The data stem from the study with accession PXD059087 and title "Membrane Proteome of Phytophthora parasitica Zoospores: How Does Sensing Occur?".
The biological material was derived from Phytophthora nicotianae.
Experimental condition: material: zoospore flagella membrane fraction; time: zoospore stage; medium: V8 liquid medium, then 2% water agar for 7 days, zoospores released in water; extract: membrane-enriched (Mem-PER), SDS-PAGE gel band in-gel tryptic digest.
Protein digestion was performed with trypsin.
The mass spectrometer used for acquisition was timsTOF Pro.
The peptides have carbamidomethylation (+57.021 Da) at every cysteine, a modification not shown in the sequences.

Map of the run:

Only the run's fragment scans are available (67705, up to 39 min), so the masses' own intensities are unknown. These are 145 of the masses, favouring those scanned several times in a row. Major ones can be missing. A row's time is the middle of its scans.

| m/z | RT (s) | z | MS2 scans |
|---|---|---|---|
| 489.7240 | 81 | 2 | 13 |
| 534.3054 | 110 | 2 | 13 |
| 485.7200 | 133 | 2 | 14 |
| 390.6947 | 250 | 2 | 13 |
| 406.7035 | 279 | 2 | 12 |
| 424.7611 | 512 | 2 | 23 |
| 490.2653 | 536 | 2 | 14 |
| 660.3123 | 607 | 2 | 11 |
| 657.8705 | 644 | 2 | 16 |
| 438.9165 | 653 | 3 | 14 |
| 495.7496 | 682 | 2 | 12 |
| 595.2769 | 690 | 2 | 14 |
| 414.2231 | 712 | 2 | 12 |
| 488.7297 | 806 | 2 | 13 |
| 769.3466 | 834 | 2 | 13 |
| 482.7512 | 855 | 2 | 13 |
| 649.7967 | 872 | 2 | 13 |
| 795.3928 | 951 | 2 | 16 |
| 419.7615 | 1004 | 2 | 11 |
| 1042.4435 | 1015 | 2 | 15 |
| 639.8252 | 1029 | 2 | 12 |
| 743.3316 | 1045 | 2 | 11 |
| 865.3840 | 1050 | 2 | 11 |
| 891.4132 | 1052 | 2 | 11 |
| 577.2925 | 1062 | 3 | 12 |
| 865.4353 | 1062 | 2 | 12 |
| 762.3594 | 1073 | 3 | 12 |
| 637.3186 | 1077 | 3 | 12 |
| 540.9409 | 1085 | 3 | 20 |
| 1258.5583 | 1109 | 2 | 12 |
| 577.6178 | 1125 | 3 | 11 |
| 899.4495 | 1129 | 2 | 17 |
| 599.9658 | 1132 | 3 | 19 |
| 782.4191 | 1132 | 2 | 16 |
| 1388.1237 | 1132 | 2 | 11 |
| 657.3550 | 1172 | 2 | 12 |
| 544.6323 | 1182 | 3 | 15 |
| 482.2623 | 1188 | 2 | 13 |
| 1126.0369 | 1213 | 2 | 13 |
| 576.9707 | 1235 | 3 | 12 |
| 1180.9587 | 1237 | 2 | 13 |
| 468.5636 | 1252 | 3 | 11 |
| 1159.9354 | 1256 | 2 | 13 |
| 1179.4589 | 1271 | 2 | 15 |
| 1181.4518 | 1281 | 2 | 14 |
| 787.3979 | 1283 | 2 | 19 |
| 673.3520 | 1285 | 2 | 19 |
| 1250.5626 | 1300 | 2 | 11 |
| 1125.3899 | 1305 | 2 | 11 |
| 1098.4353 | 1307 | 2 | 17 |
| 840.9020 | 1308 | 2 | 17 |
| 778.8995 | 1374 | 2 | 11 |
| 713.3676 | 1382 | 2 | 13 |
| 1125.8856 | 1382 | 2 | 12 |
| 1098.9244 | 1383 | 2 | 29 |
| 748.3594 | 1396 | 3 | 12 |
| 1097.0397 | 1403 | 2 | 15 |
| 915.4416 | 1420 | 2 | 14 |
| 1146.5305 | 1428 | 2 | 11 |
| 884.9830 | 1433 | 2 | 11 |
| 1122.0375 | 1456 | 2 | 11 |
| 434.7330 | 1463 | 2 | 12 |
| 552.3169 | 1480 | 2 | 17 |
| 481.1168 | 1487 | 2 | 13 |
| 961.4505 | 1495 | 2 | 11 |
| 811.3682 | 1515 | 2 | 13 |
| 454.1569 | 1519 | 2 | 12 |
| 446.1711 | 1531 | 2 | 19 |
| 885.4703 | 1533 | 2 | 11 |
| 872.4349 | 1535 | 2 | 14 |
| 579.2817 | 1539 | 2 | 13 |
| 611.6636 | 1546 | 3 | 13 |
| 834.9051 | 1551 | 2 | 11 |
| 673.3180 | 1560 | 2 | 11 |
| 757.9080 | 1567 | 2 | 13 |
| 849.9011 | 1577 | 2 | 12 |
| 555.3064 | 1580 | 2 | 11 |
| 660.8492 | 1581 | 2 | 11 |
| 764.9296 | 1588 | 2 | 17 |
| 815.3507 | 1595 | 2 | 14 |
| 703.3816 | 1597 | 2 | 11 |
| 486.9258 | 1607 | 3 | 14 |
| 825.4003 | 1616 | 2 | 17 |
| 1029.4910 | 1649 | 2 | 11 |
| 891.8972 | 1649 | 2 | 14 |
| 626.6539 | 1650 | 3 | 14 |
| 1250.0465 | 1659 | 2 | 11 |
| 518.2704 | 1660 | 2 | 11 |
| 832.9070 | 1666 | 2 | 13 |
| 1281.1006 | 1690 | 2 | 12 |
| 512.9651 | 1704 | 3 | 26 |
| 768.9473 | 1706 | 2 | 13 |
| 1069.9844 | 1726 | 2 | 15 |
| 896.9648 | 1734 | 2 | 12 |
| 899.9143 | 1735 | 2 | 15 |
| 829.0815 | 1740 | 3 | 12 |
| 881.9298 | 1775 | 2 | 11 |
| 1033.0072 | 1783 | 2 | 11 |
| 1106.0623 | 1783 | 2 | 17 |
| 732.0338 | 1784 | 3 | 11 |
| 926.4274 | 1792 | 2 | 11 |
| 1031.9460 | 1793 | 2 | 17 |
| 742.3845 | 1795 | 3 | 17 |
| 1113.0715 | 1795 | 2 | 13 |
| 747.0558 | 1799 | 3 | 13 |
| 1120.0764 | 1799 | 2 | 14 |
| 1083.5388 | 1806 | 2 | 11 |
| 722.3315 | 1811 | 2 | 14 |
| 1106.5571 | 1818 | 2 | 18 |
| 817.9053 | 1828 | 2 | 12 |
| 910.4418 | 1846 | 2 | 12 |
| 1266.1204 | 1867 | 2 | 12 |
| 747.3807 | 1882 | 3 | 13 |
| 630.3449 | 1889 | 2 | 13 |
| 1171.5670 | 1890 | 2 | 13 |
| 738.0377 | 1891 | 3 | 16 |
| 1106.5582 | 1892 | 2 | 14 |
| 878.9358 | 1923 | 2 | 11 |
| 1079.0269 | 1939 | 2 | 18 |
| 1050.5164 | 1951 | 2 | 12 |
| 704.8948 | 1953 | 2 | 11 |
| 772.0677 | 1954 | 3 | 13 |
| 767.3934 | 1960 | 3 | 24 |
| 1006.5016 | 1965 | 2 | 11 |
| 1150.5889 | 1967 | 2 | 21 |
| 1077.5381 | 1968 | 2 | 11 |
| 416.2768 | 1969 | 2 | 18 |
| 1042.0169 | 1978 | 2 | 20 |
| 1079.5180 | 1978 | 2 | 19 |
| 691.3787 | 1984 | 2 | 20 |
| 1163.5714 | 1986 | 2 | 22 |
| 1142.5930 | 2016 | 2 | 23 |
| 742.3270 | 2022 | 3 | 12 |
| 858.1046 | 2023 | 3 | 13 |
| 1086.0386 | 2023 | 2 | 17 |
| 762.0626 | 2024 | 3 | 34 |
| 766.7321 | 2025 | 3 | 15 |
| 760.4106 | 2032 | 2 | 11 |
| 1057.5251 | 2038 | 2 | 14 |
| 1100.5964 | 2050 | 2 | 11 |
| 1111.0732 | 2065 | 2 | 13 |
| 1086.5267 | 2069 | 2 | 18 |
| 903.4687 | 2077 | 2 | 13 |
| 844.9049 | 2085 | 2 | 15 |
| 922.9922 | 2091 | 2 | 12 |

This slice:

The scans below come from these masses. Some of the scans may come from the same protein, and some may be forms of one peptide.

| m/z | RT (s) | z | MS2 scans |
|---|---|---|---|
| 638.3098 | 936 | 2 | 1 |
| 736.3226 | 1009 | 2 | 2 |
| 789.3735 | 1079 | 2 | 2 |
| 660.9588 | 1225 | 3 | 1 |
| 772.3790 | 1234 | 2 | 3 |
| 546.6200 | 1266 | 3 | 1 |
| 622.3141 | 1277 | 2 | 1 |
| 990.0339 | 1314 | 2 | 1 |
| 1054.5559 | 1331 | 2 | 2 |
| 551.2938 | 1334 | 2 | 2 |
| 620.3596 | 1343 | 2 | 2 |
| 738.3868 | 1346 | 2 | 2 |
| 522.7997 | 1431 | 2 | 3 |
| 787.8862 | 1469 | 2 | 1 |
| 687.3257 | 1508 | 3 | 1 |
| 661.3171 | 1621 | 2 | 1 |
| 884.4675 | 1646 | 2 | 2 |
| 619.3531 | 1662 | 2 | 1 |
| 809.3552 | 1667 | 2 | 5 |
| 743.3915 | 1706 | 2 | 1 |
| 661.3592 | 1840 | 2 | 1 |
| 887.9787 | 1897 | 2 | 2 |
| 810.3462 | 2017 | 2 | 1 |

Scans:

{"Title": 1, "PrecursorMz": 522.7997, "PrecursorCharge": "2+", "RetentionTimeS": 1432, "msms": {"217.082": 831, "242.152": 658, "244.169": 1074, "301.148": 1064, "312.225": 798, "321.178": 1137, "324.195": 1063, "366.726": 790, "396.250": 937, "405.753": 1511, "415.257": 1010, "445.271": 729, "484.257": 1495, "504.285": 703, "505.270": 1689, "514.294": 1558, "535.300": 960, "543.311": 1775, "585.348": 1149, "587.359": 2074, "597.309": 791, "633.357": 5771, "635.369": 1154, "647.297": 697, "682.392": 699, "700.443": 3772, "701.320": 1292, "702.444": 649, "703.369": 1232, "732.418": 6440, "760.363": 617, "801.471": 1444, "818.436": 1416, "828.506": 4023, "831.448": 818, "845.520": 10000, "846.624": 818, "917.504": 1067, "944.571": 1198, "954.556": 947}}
Ranked matches:
1. SEQLIMVPK: 0.90
Protein: Niemann-Pick C1 protein (AM587_10004942, A0A0W8C2K5)
Peak identities: 217.08 is b(2); 244.17 is y(2); 587.36 is y(5); 700.44 is y(6); 828.51 is y(7)

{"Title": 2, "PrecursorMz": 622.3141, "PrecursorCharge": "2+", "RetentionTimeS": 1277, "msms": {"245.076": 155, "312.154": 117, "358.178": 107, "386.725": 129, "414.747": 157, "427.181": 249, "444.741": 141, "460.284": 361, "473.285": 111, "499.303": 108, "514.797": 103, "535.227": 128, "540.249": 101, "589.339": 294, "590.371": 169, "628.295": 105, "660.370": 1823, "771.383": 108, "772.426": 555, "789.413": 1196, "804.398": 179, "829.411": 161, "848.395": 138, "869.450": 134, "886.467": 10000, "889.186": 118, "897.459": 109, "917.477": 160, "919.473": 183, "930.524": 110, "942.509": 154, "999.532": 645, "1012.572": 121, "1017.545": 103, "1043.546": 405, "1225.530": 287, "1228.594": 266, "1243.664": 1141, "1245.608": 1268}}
Ranked matches:
1. EDIPEAELATR: 0.99
Protein: proline--tRNA ligase (L914_21107, W2M4K8)
Peak identities: 245.08 is b(2); 427.18 is internal-PEAE; 460.28 is y(4); 589.34 is y(5); 660.37 is y(6); 789.41 is y(7); 869.45 is y(8)-NH3; 886.47 is y(8); 999.53 is y(9)

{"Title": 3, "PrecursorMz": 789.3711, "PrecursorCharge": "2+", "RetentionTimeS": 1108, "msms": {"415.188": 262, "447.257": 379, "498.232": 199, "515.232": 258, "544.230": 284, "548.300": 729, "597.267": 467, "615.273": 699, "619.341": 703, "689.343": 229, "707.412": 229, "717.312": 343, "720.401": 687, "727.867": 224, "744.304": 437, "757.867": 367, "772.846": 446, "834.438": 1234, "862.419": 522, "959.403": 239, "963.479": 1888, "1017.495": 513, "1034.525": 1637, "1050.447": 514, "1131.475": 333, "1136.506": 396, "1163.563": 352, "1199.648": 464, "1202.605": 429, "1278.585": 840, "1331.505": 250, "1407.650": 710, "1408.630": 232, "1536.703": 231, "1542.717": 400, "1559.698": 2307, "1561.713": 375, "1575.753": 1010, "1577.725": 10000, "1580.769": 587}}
Ranked matches:
1. GLEDEAENTATSAAAK: 0.99
Protein: proline--tRNA ligase (L914_21107, W2M4K8)
Peak identities: 415.19 is b(4); 447.26 is y(5); 544.23 is b(5); 548.30 is y(6); 597.27 is b(6)-H2O; 615.27 is b(6); 619.34 is y(7); 720.40 is y(8); 744.30 is b(7); 834.44 is y(9); 959.40 is b(9); 963.48 is y(10); 1017.50 is y(11)-NH3; 1034.53 is y(11); 1131.48 is b(11); 1163.56 is y(12); 1278.59 is y(13); 1407.65 is y(14)

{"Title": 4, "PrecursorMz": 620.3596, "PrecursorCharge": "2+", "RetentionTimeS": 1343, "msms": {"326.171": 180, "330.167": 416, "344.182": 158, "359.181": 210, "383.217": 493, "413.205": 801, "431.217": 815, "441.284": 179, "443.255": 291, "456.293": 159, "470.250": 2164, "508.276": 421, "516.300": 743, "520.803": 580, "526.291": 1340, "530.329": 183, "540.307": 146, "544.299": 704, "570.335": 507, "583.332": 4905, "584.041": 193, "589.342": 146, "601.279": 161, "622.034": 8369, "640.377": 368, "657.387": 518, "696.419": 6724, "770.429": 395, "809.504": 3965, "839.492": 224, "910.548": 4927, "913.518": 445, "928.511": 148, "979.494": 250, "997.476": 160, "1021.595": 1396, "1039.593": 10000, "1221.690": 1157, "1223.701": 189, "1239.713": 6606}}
Ranked matches:
1. TVETLILSAHR: 0.99
Protein: Adenylate kinase 7 (AM587_10008283, W2H5L5)
Peak identities: 326.17 is internal-ETL-H2O; 330.17 is b(3); 344.18 is internal-ETL; 383.22 is y(3); 413.21 is b(4)-H2O; 431.22 is b(4); 443.26 is internal-VETL; 470.25 is y(4); 526.29 is b(5)-H2O; 544.30 is b(5); 583.33 is y(5); 657.39 is b(6); 696.42 is y(6); 809.50 is y(7); 839.49 is b(8)-H2O; 910.55 is y(8); 1021.60 is y(9)-H2O; 1039.59 is y(9); 1239.71 is precursor

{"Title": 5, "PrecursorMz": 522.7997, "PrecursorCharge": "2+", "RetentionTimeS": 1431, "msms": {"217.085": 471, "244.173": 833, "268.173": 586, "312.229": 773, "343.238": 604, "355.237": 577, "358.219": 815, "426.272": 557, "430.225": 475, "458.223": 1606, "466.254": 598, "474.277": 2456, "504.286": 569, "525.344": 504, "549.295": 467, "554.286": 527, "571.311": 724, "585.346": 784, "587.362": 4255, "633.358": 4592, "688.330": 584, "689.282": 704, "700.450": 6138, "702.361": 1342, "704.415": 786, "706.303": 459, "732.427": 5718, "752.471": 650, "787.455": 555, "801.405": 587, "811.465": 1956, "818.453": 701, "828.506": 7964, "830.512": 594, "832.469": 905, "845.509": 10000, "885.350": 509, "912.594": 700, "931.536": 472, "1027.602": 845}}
The same precursor as scan 1 and at about the same time. Shared peaks include that scan's b(2), y(5), y(6) and y(7).
Ranked matches:
1. SEQLIMVPK: 0.90
Protein: Niemann-Pick C1 protein (AM587_10004942, A0A0W8C2K5)
Peak identities: 217.09 is b(2); 343.24 is y(3); 355.24 is internal-QLI; 358.22 is internal-LIM; 458.22 is b(4); 474.28 is y(4); 554.29 is b(5)-NH3; 571.31 is b(5); 587.36 is y(5); 700.45 is y(6); 702.36 is b(6); 801.41 is b(7); 811.47 is y(7)-NH3; 828.51 is y(7)
Further peaks fit a co-eluting peptide: VVLVVNVSSK (2+, m/z 522.33): 312.23 is b(3); 633.36 is y(6); 732.43 is y(7); 845.51 is y(8)

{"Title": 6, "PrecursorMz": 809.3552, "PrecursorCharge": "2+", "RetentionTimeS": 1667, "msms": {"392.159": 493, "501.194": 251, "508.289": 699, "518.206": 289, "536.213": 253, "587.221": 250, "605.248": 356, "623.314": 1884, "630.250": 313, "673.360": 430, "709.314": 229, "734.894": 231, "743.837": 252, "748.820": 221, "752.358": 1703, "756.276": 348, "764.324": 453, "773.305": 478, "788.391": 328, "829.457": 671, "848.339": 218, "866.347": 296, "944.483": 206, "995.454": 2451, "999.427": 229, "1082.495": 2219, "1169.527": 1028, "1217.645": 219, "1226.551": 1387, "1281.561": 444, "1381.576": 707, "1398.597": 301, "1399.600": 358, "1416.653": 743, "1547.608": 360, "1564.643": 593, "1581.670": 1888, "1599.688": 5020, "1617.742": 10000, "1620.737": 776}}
Ranked matches: no confident match

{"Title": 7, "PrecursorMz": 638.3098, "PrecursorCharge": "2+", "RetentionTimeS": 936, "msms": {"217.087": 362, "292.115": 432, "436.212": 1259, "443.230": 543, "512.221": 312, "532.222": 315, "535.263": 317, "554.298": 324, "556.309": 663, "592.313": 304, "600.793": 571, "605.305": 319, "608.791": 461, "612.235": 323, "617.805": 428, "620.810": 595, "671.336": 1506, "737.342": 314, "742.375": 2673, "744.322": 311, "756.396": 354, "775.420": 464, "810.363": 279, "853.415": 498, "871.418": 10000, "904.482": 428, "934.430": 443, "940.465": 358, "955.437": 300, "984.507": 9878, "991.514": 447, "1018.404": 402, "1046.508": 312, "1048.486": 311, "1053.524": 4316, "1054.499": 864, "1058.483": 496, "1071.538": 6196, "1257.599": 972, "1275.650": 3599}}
Ranked matches:
1. KGQELDAEISEG: 0.99
Protein: Adenylate kinase 7 (AM587_10008283, W2H5L5)
Peak identities: 292.12 is y(3); 436.21 is b(8)++; 443.23 is b(4); 556.31 is b(5); 600.79 is b(11)++; 671.34 is b(6); 742.38 is b(7); 853.42 is b(8)-H2O; 871.42 is b(8); 984.51 is b(9); 1053.52 is b(10)-H2O; 1054.50 is b(10)-NH3; 1071.54 is b(10)

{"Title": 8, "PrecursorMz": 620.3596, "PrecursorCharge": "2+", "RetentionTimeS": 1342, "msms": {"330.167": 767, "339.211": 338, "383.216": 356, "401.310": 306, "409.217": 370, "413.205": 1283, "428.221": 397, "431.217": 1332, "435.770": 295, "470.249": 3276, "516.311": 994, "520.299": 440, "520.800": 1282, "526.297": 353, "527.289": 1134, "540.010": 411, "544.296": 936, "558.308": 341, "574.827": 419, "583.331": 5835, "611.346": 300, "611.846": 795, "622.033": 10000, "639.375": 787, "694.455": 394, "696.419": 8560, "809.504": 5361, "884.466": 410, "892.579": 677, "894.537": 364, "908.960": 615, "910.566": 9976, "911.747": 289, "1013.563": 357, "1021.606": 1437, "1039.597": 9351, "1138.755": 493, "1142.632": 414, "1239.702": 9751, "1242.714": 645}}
Same precursor as scan 4 and at about the same time. Shared peaks include scan 4's b(4), b(5), y(3), y(4), y(5), y(6), y(7) and y(9).
Ranked matches:
1. TVETLILSAHR: 0.99
Protein: Adenylate kinase 7 (AM587_10008283, W2H5L5)
Peak identities: 330.17 is b(3); 383.22 is y(3); 413.21 is b(4)-H2O; 431.22 is b(4); 470.25 is y(4); 520.30 is y(9)++; 526.30 is b(5)-H2O; 544.30 is b(5); 583.33 is y(5); 611.35 is precursor-H2O++; 611.85 is precursor-NH3++; 639.38 is b(6)-H2O; 696.42 is y(6); 809.50 is y(7); 1039.60 is y(9); 1239.70 is precursor

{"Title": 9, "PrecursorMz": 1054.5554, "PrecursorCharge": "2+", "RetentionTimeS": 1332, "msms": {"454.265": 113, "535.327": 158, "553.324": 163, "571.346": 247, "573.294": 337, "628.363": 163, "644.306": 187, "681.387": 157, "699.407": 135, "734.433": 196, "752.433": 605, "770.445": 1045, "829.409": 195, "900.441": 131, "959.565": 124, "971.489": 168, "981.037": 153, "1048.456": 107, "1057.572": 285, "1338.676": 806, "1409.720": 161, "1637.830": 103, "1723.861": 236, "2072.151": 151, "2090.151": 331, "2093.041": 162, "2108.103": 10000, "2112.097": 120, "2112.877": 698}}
Ranked matches:
1. LATVSVGAAPAAGAAAGGAAPAKEE: 0.90
Protein: 60S acidic ribosomal protein P2 (AM587_10005082, A0A0W8BUF5)
Peak identities: 454.27 is b(5)-H2O; 553.32 is b(6)-H2O; 571.35 is b(6); 573.29 is y(5); 628.36 is b(7); 681.39 is b(8)-H2O; 699.41 is b(8); 752.43 is b(9)-H2O; 770.45 is b(9); 829.41 is y(9); 900.44 is y(10); 971.49 is y(11); 981.04 is b(24)++; 1338.68 is y(16); 1409.72 is y(17); 1723.86 is y(21); 2108.10 is precursor

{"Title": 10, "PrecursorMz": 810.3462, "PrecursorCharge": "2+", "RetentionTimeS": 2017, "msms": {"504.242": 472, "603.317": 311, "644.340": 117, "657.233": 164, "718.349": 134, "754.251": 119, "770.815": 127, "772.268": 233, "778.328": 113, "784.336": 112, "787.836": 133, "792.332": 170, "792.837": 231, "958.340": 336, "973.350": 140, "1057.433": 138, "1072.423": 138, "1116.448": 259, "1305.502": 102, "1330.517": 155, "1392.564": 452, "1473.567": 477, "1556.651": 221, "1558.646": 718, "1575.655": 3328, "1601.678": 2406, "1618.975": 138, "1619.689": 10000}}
Ranked matches: unidentified

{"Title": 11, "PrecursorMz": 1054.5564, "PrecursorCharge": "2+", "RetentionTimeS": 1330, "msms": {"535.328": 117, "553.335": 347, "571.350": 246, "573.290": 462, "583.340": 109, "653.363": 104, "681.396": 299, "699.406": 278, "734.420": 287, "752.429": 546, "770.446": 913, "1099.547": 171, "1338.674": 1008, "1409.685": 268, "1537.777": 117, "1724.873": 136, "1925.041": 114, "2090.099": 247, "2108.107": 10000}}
The same precursor as scan 9 and at about the same time. Recurring here: that scan's b(6), b(8), b(9), y(5) and y(16).
Ranked matches:
1. LATVSVGAAPAAGAAAGGAAPAKEE: 0.60
Protein: 60S acidic ribosomal protein P2 (AM587_10005082, A0A0W8BUF5), if the peptide is right
Peak identities: 553.34 is b(6)-H2O; 571.35 is b(6); 573.29 is y(5); 681.40 is b(8)-H2O; 699.41 is b(8); 752.43 is b(9)-H2O; 770.45 is b(9); 1099.55 is y(13); 1338.67 is y(16); 1537.78 is y(19); 2108.11 is precursor

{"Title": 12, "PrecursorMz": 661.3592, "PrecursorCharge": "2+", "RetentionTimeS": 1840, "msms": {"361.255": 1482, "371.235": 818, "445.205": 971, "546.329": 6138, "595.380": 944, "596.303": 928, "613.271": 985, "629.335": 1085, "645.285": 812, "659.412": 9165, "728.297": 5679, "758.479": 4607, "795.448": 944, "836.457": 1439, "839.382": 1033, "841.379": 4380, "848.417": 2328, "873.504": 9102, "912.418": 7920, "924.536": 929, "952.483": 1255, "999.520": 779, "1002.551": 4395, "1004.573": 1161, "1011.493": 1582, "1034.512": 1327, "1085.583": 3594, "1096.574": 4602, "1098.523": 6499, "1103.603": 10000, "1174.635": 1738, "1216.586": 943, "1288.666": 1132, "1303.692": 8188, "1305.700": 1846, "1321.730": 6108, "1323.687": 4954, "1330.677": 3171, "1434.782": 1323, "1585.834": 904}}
Ranked matches:
1. FATEDVLANTLK: 0.99
Protein: proline--tRNA ligase (L914_21107, W2M4K8)
Peak identities: 371.24 is y(7)-NH3++; 546.33 is y(5); 645.29 is b(6)-H2O; 659.41 is y(6); 758.48 is y(7); 873.50 is y(8); 1002.55 is y(9); 1085.58 is y(10)-H2O; 1103.60 is y(10); 1174.64 is y(11)

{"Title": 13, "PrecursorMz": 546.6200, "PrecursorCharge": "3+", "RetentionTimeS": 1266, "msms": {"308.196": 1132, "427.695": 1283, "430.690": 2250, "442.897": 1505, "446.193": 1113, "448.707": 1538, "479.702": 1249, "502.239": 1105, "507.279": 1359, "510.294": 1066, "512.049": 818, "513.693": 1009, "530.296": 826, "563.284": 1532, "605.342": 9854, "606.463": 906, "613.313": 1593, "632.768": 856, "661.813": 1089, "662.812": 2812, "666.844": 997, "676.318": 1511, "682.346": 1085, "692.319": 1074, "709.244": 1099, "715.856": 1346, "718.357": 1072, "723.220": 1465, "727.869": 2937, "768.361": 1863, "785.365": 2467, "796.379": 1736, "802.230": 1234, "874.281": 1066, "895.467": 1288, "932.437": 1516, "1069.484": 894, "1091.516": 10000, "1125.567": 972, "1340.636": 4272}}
Ranked matches:
1. ALLDTTQVNCHPLR: 0.80
Protein: proline--tRNA ligase (L914_21107, W2M4K8), if the peptide is right
Peak identities: 613.31 is y(10)++; 661.81 is y(11)-H2O++; 682.35 is y(5); 718.36 is y(12)-H2O++; 796.38 is y(6); 895.47 is y(7); 1340.64 is y(11)

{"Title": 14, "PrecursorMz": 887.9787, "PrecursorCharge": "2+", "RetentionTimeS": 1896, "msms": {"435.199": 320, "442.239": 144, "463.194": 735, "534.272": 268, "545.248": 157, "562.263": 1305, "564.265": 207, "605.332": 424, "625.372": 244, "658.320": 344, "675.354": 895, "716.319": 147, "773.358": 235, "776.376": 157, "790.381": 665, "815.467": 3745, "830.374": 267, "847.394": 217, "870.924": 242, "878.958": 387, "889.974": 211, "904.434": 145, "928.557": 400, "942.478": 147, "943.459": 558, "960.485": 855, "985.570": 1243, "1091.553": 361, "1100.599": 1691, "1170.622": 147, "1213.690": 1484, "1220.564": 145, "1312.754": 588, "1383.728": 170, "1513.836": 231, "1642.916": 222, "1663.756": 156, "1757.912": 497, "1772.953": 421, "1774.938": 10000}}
Ranked matches:
1. NQGYVLDGLPISATQAK: 0.90
Protein: Adenylate kinase 7 (AM587_10008283, W2H5L5)
Peak identities: 435.20 is a(4); 463.19 is b(4); 534.27 is a(5); 545.25 is b(5)-NH3; 562.26 is b(5); 605.33 is y(6); 658.32 is b(6)-NH3; 675.35 is b(6); 773.36 is b(7)-NH3; 790.38 is b(7); 815.47 is y(8); 830.37 is b(8)-NH3; 847.39 is b(8); 878.96 is precursor-H2O++; 928.56 is y(9); 942.48 is b(9)-H2O; 943.46 is b(9)-NH3; 960.49 is b(9); 985.57 is y(10); 1100.60 is y(11); 1170.62 is b(11); 1213.69 is y(12); 1312.75 is y(13); 1642.92 is y(16)-H2O; 1774.94 is precursor

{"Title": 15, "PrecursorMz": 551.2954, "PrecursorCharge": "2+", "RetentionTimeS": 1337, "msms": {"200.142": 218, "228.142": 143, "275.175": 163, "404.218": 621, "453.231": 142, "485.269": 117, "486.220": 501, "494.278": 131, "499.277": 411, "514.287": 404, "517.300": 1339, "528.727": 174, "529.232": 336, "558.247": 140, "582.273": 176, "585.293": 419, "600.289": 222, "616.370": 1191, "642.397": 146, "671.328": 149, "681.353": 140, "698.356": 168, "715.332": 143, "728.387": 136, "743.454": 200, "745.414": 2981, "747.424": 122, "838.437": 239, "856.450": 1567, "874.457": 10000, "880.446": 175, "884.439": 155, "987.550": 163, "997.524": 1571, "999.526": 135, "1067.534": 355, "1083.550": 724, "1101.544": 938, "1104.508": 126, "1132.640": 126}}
Ranked matches:
1. NIEEVIEAGK: 0.99
Protein: 60S acidic ribosomal protein P2 (AM587_10005082, A0A0W8BUF5)
Peak identities: 200.14 is a(2); 275.18 is y(3); 404.22 is y(4); 485.27 is y(9)-H2O++; 486.22 is b(4); 494.28 is y(9)++; 517.30 is y(5); 585.29 is b(5); 616.37 is y(6); 681.35 is b(6)-NH3; 728.39 is y(7)-NH3; 745.41 is y(7); 856.45 is y(8)-H2O; 874.46 is y(8); 880.45 is b(8)-H2O; 987.55 is y(9)

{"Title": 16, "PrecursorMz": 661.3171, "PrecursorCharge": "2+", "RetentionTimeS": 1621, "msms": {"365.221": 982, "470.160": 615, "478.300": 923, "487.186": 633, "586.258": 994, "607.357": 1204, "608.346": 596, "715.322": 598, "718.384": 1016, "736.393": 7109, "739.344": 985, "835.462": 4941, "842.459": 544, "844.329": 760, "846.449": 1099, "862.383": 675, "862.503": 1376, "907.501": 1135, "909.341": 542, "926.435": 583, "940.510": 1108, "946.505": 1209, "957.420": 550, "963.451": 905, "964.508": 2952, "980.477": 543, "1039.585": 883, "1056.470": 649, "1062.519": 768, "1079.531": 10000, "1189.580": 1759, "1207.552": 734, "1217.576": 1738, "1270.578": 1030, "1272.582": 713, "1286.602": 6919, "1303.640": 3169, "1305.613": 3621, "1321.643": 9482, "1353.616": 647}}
Ranked matches:
1. NQDEVEEIFAK: 0.99
Protein: proline--tRNA ligase (L914_21107, W2M4K8)
Peak identities: 365.22 is y(3); 470.16 is b(4)-NH3; 478.30 is y(4); 487.19 is b(4); 586.26 is b(5); 607.36 is y(5); 718.38 is y(6)-H2O; 736.39 is y(6); 835.46 is y(7); 844.33 is b(7); 946.51 is y(8)-H2O; 957.42 is b(8); 964.51 is y(8); 1062.52 is y(9)-NH3; 1079.53 is y(9); 1189.58 is y(10)-H2O; 1321.64 is precursor

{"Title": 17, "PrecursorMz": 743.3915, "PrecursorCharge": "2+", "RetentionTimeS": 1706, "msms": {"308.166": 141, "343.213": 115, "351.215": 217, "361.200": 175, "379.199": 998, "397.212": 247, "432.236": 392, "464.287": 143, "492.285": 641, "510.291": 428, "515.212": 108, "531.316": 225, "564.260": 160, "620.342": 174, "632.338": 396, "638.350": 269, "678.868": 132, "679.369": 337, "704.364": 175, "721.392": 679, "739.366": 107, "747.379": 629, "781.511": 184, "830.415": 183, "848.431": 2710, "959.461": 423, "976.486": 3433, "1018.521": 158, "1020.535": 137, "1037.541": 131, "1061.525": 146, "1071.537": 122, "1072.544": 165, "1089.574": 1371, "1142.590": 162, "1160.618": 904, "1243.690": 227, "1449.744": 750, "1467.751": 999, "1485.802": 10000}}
Ranked matches:
1. EPVALQTDTVAWR: 0.99
Protein: Adenylate kinase 7 (AM587_10008283, W2H5L5)
Peak identities: 308.17 is b(3)-H2O; 361.20 is y(2); 379.20 is b(4)-H2O; 397.21 is b(4); 432.24 is y(3); 492.29 is b(5)-H2O; 510.29 is b(5); 620.34 is b(6)-H2O; 638.35 is b(6); 678.87 is y(12)++; 721.39 is b(7)-H2O; 747.38 is y(6); 830.42 is y(7)-H2O; 848.43 is y(7); 959.46 is y(8)-NH3; 976.49 is y(8); 1071.54 is y(9)-H2O; 1072.54 is y(9)-NH3; 1089.57 is y(9); 1142.59 is y(10)-H2O; 1160.62 is y(10)

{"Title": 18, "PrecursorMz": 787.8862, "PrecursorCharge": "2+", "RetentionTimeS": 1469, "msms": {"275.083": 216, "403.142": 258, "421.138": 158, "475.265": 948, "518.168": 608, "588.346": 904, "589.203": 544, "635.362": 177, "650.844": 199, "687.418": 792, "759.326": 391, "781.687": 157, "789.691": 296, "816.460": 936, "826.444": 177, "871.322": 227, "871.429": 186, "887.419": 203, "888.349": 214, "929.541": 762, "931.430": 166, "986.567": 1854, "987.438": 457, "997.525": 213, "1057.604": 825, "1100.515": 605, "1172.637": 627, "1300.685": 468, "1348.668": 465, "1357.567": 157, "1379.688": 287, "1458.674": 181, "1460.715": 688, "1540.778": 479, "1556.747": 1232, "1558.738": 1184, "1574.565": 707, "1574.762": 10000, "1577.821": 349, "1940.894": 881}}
Ranked matches:
1. NCQDAGLEVIGTAAR: 0.99
Protein: Adenylate kinase 7 (AM587_10008283, W2H5L5)
Peak identities: 275.08 is b(2); 403.14 is b(3); 475.27 is y(5); 518.17 is b(4); 588.35 is y(6); 589.20 is b(5); 650.84 is y(13)++; 687.42 is y(7); 816.46 is y(8); 871.32 is b(8)-NH3; 888.35 is b(8); 929.54 is y(9); 986.57 is y(10); 987.44 is b(9); 1057.60 is y(11); 1100.52 is b(10); 1172.64 is y(12); 1300.69 is y(13); 1460.72 is y(14); 1574.76 is precursor

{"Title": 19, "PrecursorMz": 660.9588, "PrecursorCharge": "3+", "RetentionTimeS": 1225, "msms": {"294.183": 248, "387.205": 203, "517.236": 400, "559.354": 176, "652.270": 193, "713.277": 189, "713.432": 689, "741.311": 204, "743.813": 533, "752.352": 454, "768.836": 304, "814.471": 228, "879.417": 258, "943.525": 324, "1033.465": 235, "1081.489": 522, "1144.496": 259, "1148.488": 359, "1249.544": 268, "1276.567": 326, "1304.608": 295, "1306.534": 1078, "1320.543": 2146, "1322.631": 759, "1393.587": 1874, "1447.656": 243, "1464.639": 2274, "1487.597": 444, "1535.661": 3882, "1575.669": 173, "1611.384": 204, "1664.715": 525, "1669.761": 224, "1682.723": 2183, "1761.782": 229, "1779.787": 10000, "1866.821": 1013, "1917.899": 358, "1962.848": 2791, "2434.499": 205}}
Ranked matches:
1. NSPFAASGTDSGHVEDDFK: 0.99
Protein: Adenylate kinase 7 (AM587_10008283, W2H5L5)
Peak identities: 294.18 is y(2); 387.21 is internal-PFAA; 517.24 is b(5); 752.35 is y(6); 1033.47 is y(9); 1148.49 is y(10); 1249.54 is y(11); 1306.53 is y(12); 1393.59 is y(13); 1464.64 is y(14); 1535.66 is y(15); 1664.72 is y(16)-H2O; 1682.72 is y(16); 1761.78 is y(17)-H2O; 1779.79 is y(17); 1866.82 is y(18)

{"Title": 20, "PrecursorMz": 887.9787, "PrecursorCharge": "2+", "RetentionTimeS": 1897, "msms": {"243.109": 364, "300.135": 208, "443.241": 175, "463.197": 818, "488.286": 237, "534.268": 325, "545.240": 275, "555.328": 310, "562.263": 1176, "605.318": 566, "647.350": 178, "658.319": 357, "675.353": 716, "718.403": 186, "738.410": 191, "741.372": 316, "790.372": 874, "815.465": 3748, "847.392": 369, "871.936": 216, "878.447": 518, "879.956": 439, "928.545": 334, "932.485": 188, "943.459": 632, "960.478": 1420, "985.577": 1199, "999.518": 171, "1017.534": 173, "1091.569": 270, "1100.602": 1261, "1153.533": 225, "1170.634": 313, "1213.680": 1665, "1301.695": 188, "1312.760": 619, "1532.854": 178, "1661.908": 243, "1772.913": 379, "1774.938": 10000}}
The same precursor as scan 14 and at about the same time. Shared peaks include that scan's b(11), y(6), y(8), y(9), y(10), y(11), y(12) and y(13).
Ranked matches:
1. NQGYVLDGLPISATQAK: 0.99
Protein: Adenylate kinase 7 (AM587_10008283, W2H5L5)
Peak identities: 243.11 is b(2); 300.14 is b(3); 463.20 is b(4); 534.27 is a(5); 545.24 is b(5)-NH3; 562.26 is b(5); 605.32 is y(6); 647.35 is a(6); 658.32 is b(6)-NH3; 675.35 is b(6); 718.40 is y(7); 738.41 is y(14)++; 790.37 is b(7); 815.47 is y(8); 847.39 is b(8); 928.55 is y(9); 932.49 is a(9); 943.46 is b(9)-NH3; 960.48 is b(9); 985.58 is y(10); 1100.60 is y(11); 1170.63 is b(11); 1213.68 is y(12); 1312.76 is y(13); 1532.85 is y(15); 1774.94 is precursor

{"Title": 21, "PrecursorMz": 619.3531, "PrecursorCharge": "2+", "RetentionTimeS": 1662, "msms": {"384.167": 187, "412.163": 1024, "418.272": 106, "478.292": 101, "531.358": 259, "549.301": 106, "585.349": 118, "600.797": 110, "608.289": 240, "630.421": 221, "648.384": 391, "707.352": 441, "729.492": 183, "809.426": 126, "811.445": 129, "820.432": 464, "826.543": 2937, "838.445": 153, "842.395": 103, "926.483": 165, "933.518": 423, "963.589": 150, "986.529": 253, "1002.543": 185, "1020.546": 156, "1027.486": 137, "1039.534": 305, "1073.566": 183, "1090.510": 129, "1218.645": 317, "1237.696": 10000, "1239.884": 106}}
Ranked matches:
1. [Gln->pyro-Glu]-QYHPVVILSAK: 0.99
Protein: Uncharacterized protein (L916_15392, W2IEY1)
Peak identities: 384.17 is a(3); 412.16 is b(3); 418.27 is y(4); 531.36 is y(5); 608.29 is b(5); 630.42 is y(6); 707.35 is b(6); 729.49 is y(7); 820.43 is b(7); 826.54 is y(8); 933.52 is b(8); 963.59 is y(9); 1002.54 is b(9)-H2O; 1020.55 is b(9); 1073.57 is b(10)-H2O; 1237.70 is precursor

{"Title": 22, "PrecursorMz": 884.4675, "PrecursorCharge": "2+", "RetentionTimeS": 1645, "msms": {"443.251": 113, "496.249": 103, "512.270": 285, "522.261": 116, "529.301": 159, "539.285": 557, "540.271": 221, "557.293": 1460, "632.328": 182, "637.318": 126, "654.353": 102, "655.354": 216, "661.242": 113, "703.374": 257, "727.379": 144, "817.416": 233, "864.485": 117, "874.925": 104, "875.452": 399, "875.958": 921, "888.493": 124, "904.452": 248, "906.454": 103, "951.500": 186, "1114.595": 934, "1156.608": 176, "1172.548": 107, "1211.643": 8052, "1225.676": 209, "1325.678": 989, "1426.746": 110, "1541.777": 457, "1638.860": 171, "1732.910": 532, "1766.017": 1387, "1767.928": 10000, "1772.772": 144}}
Ranked matches:
1. LLDTNPPLSNASELQR: 0.99
Protein: FAM63A protein (AM587_10006301, A0A0W8CG33)
Peak identities: 443.25 is b(4); 529.30 is a(5); 539.29 is b(5)-H2O; 540.27 is b(5)-NH3; 557.29 is b(5); 632.33 is y(5); 637.32 is b(6)-NH3; 654.35 is b(6); 703.37 is y(6); 817.42 is y(7); 864.49 is b(8); 875.45 is precursor-H2O++; 875.96 is precursor-NH3++; 904.45 is y(8); 951.50 is b(9); 1114.60 is y(10); 1211.64 is y(11); 1325.68 is y(12); 1426.75 is y(13); 1541.78 is y(14); 1767.93 is precursor

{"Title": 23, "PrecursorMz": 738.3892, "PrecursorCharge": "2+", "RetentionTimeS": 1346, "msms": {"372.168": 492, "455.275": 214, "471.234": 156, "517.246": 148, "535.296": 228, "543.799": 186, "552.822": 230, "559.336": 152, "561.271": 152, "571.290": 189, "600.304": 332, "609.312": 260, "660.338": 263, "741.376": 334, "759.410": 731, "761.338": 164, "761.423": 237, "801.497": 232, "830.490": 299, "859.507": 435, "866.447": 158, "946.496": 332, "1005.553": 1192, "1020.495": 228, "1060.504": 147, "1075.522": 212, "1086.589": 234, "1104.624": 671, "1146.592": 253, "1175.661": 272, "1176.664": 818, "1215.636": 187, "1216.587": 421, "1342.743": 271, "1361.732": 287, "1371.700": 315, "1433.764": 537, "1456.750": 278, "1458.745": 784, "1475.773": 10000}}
Ranked matches:
1. NWAVFVSTGNRPK: 0.90
Protein: Niemann-Pick C1 protein (AM587_10004942, A0A0W8C2K5)
Peak identities: 372.17 is b(3); 471.23 is b(4); 543.80 is y(10)-H2O++; 552.82 is y(10)++; 600.30 is b(5)-H2O; 759.41 is y(7); 1005.55 is y(9); 1086.59 is y(10)-H2O; 1104.62 is y(10); 1175.66 is y(11); 1361.73 is y(12); 1475.77 is precursor

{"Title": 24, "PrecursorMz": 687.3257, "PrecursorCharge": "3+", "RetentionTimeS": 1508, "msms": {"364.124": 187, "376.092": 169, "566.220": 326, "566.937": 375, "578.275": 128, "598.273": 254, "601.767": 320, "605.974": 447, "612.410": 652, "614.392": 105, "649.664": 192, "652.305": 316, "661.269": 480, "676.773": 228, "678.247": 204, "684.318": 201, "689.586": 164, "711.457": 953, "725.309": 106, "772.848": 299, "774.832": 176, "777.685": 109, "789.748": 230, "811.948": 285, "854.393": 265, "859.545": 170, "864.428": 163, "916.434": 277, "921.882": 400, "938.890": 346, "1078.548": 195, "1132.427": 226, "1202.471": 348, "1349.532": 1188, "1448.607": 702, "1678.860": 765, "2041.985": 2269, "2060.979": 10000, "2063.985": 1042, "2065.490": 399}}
Ranked matches:
1. DEHGYREDEAFVVPIQR: 0.65
Protein: Adenylate kinase 7 (AM587_10008283, W2H5L5), if the peptide is right
Peak identities: 364.12 is b(3)-H2O; 566.22 is b(9)++; 605.97 is y(15)+++; 711.46 is y(6); 1202.47 is b(10); 1349.53 is b(11); 1448.61 is b(12); 1678.86 is y(14)

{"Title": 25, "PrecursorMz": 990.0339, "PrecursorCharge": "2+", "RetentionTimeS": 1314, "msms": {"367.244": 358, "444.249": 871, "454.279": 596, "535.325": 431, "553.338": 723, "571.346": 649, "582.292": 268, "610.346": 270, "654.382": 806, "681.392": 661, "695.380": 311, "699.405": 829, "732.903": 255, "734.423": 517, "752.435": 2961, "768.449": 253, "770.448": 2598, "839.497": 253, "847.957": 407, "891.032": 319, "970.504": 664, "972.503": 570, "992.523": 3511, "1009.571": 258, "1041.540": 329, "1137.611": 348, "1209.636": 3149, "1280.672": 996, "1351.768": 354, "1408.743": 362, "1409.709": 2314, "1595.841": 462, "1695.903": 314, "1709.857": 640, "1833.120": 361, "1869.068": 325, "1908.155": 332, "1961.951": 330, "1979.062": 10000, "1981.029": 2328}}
Relative to scan 9, the neutral mass is about 129.04 Da lighter. Recurring here: scan 9's b(6), b(8) and b(9). Shifted by that mass: scan 9's y(5) to 444.25 (y(4) here), y(16) to 1209.64 (y(15) here), y(17) to 1280.67 (y(16) here).
Ranked matches:
1. LATVSVGAAPAAGAAAGGAAPAKE: 0.90
Protein: 60S acidic ribosomal protein P2 (AM587_10005082, A0A0W8BUF5)
Peak identities: 367.24 is b(4)-H2O; 444.25 is y(4); 553.34 is b(6)-H2O; 571.35 is b(6); 681.39 is b(8)-H2O; 699.41 is b(8); 752.44 is b(9)-H2O; 770.45 is b(9); 970.50 is y(12); 1009.57 is b(12); 1041.54 is y(13); 1209.64 is y(15); 1280.67 is y(16); 1408.74 is y(18); 1979.06 is precursor

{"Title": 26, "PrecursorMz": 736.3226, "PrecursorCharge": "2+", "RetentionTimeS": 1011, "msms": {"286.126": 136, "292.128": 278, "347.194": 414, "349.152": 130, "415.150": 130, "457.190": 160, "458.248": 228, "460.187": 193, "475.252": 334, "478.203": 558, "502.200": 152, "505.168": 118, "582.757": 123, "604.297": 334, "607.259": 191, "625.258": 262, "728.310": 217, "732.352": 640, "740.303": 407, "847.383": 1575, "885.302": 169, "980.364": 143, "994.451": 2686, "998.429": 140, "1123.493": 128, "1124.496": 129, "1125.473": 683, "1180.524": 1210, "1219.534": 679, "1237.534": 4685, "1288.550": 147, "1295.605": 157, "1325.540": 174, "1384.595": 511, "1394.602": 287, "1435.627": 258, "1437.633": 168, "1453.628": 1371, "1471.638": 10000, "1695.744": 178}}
Ranked matches:
1. SFGGEFDQEQAEK: 0.99
Protein: 60S acidic ribosomal protein P2 (AM587_10005082, A0A0W8BUF5)
Peak identities: 292.13 is b(3); 347.19 is y(3); 349.15 is b(4); 460.19 is b(5)-H2O; 475.25 is y(4); 604.30 is y(5); 607.26 is b(6)-H2O; 625.26 is b(6); 732.35 is y(6); 740.30 is b(7); 847.38 is y(7); 980.36 is b(9)-NH3; 994.45 is y(8); 1123.49 is y(9); 1124.50 is y(9) iso1; 1180.52 is y(10); 1219.53 is y(11)-H2O; 1237.53 is y(11); 1325.54 is b(12); 1384.60 is y(12); 1471.64 is precursor

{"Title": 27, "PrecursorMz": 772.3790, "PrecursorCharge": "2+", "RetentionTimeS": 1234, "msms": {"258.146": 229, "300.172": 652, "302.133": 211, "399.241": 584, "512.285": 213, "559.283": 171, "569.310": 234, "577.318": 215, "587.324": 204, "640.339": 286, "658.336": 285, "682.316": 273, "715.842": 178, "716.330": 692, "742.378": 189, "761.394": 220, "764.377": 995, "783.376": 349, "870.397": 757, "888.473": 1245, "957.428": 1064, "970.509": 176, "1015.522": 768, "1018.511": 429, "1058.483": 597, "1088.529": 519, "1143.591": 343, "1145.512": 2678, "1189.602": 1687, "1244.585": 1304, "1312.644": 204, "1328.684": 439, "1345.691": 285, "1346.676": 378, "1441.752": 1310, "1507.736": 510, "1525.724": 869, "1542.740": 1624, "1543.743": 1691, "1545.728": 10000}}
Ranked matches:
1. LWVSTSSTSYQER: 0.99
Protein: Niemann-Pick C1 protein (AM587_10004942, A0A0W8C2K5)
Peak identities: 300.17 is b(2); 399.24 is b(3); 569.31 is b(5)-H2O; 587.32 is b(5); 682.32 is y(5); 715.84 is y(12)++; 761.39 is b(7); 783.38 is y(6); 870.40 is y(7); 957.43 is y(8); 1058.48 is y(9); 1145.51 is y(10); 1244.59 is y(11); 1543.74 is precursor

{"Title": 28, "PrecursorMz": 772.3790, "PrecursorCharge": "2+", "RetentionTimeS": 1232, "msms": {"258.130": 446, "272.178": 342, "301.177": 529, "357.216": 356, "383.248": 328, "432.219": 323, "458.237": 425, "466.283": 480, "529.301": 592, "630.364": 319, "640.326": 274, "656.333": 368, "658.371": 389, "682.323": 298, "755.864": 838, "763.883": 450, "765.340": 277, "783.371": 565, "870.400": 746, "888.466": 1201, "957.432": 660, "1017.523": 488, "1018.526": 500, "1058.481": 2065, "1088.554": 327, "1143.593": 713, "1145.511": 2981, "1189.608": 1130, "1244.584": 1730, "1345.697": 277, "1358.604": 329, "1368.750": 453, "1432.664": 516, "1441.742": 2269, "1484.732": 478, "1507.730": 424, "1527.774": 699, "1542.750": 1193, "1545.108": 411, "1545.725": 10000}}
Same precursor as scan 27 and at about the same time. Recurring here: that scan's y(5), y(6), y(7), y(8), y(9), y(10) and y(11).
Ranked matches:
1. LWVSTSSTSYQER: 0.99
Protein: Niemann-Pick C1 protein (AM587_10004942, A0A0W8C2K5)
Peak identities: 272.18 is a(2); 432.22 is y(3); 682.32 is y(5); 783.37 is y(6); 870.40 is y(7); 957.43 is y(8); 1058.48 is y(9); 1145.51 is y(10); 1244.58 is y(11)

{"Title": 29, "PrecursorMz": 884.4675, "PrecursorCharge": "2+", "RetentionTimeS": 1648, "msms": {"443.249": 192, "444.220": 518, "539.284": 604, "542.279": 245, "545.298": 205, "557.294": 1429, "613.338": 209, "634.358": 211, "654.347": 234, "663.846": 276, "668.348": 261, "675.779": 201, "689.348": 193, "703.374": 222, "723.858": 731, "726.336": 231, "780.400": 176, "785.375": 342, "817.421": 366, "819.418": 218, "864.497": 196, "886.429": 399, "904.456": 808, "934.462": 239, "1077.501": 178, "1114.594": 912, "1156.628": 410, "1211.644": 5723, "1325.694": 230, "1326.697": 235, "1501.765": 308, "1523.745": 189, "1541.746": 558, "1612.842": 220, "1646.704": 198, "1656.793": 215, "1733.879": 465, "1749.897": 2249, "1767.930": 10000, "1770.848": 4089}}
The same precursor as scan 22 and at about the same time. Shared peaks include scan 22's b(8), y(6), y(7), y(8), y(10), y(11), y(12) and y(14).
Ranked matches:
1. LLDTNPPLSNASELQR: 0.99
Protein: FAM63A protein (AM587_10006301, A0A0W8CG33)
Peak identities: 443.25 is b(4); 444.22 is y(8)-NH3++; 539.28 is b(5)-H2O; 545.30 is y(4); 557.29 is b(5); 654.35 is b(6); 703.37 is y(6); 817.42 is y(7); 819.42 is y(15)-NH3++; 864.50 is b(8); 886.43 is y(8)-H2O; 904.46 is y(8); 1114.59 is y(10); 1211.64 is y(11); 1325.69 is y(12); 1326.70 is y(12) iso1; 1523.75 is y(14)-H2O; 1541.75 is y(14); 1767.93 is precursor

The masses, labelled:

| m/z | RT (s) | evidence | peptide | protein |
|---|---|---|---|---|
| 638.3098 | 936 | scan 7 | KGQELDAEISEG | Adenylate kinase 7 (W2H5L5) |
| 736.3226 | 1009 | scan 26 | SFGGEFDQEQAEK | 60S acidic ribosomal protein P2 (A0A0W8BUF5) |
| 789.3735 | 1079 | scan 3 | GLEDEAENTATSAAAK | proline--tRNA ligase (W2M4K8) |
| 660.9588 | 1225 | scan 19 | NSPFAASGTDSGHVEDDFK | Adenylate kinase 7 (W2H5L5) |
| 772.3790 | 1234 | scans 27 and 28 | LWVSTSSTSYQER | Niemann-Pick C1 protein (A0A0W8C2K5) |
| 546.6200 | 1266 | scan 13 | ALLDTTQVNCHPLR (uncertain) | proline--tRNA ligase (W2M4K8), if the peptide is right |
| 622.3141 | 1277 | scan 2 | EDIPEAELATR | proline--tRNA ligase (W2M4K8) |
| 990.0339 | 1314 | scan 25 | LATVSVGAAPAAGAAAGGAAPAKE | 60S acidic ribosomal protein P2 (A0A0W8BUF5) |
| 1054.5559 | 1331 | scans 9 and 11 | LATVSVGAAPAAGAAAGGAAPAKEE | 60S acidic ribosomal protein P2 (A0A0W8BUF5) |
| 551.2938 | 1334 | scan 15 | NIEEVIEAGK | 60S acidic ribosomal protein P2 (A0A0W8BUF5) |
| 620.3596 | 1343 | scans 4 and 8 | TVETLILSAHR | Adenylate kinase 7 (W2H5L5) |
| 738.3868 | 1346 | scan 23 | NWAVFVSTGNRPK | Niemann-Pick C1 protein (A0A0W8C2K5) |
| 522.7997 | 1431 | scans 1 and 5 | SEQLIMVPK | Niemann-Pick C1 protein (A0A0W8C2K5) |
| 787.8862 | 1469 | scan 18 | NCQDAGLEVIGTAAR | Adenylate kinase 7 (W2H5L5) |
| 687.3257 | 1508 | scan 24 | DEHGYREDEAFVVPIQR (uncertain) | Adenylate kinase 7 (W2H5L5), if the peptide is right |
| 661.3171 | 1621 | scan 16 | NQDEVEEIFAK | proline--tRNA ligase (W2M4K8) |
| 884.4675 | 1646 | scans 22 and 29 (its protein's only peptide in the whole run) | LLDTNPPLSNASELQR | FAM63A protein (A0A0W8CG33) (rests on one peptide) |
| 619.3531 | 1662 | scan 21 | [Gln->pyro-Glu]-QYHPVVILSAK | Uncharacterized protein (W2IEY1) |
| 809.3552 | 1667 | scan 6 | unknown | - |
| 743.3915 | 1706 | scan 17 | EPVALQTDTVAWR | Adenylate kinase 7 (W2H5L5) |
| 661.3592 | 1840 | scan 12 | FATEDVLANTLK | proline--tRNA ligase (W2M4K8) |
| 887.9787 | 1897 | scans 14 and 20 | NQGYVLDGLPISATQAK | Adenylate kinase 7 (W2H5L5) |
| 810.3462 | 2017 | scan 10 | unknown | - |

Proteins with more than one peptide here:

- Scans 1, 5, 23, 27 and 28: 3 peptides of Niemann-Pick C1 protein (AM587_10004942, A0A0W8C2K5). These scans cover residues 474-486, 515-527 and 540-548 of its 1492 residues.
- Scans 2, 3, 12 and 16: 4 peptides of proline--tRNA ligase (L914_21107, W2M4K8). These scans cover residues 96-107, 505-515, 579-589 and 659-674 of its 711 residues. Scan 13 may belong here too.
- Scans 4, 7, 8, 14, 17, 18, 19 and 20: 6 peptides of Adenylate kinase 7 (AM587_10008283, W2H5L5). These scans cover residues 19-33, 60-72, 136-154, 167-177, 466-482 and 769-780 of its 780 residues. Scan 24 may belong here too.
- Scans 9, 15, 25 and 26: 4 peptides of 60S acidic ribosomal protein P2 (AM587_10005082, A0A0W8BUF5). These scans cover residues 117-129, 138-147 and 150-174 of its 199 residues. Scan 11 may belong here too.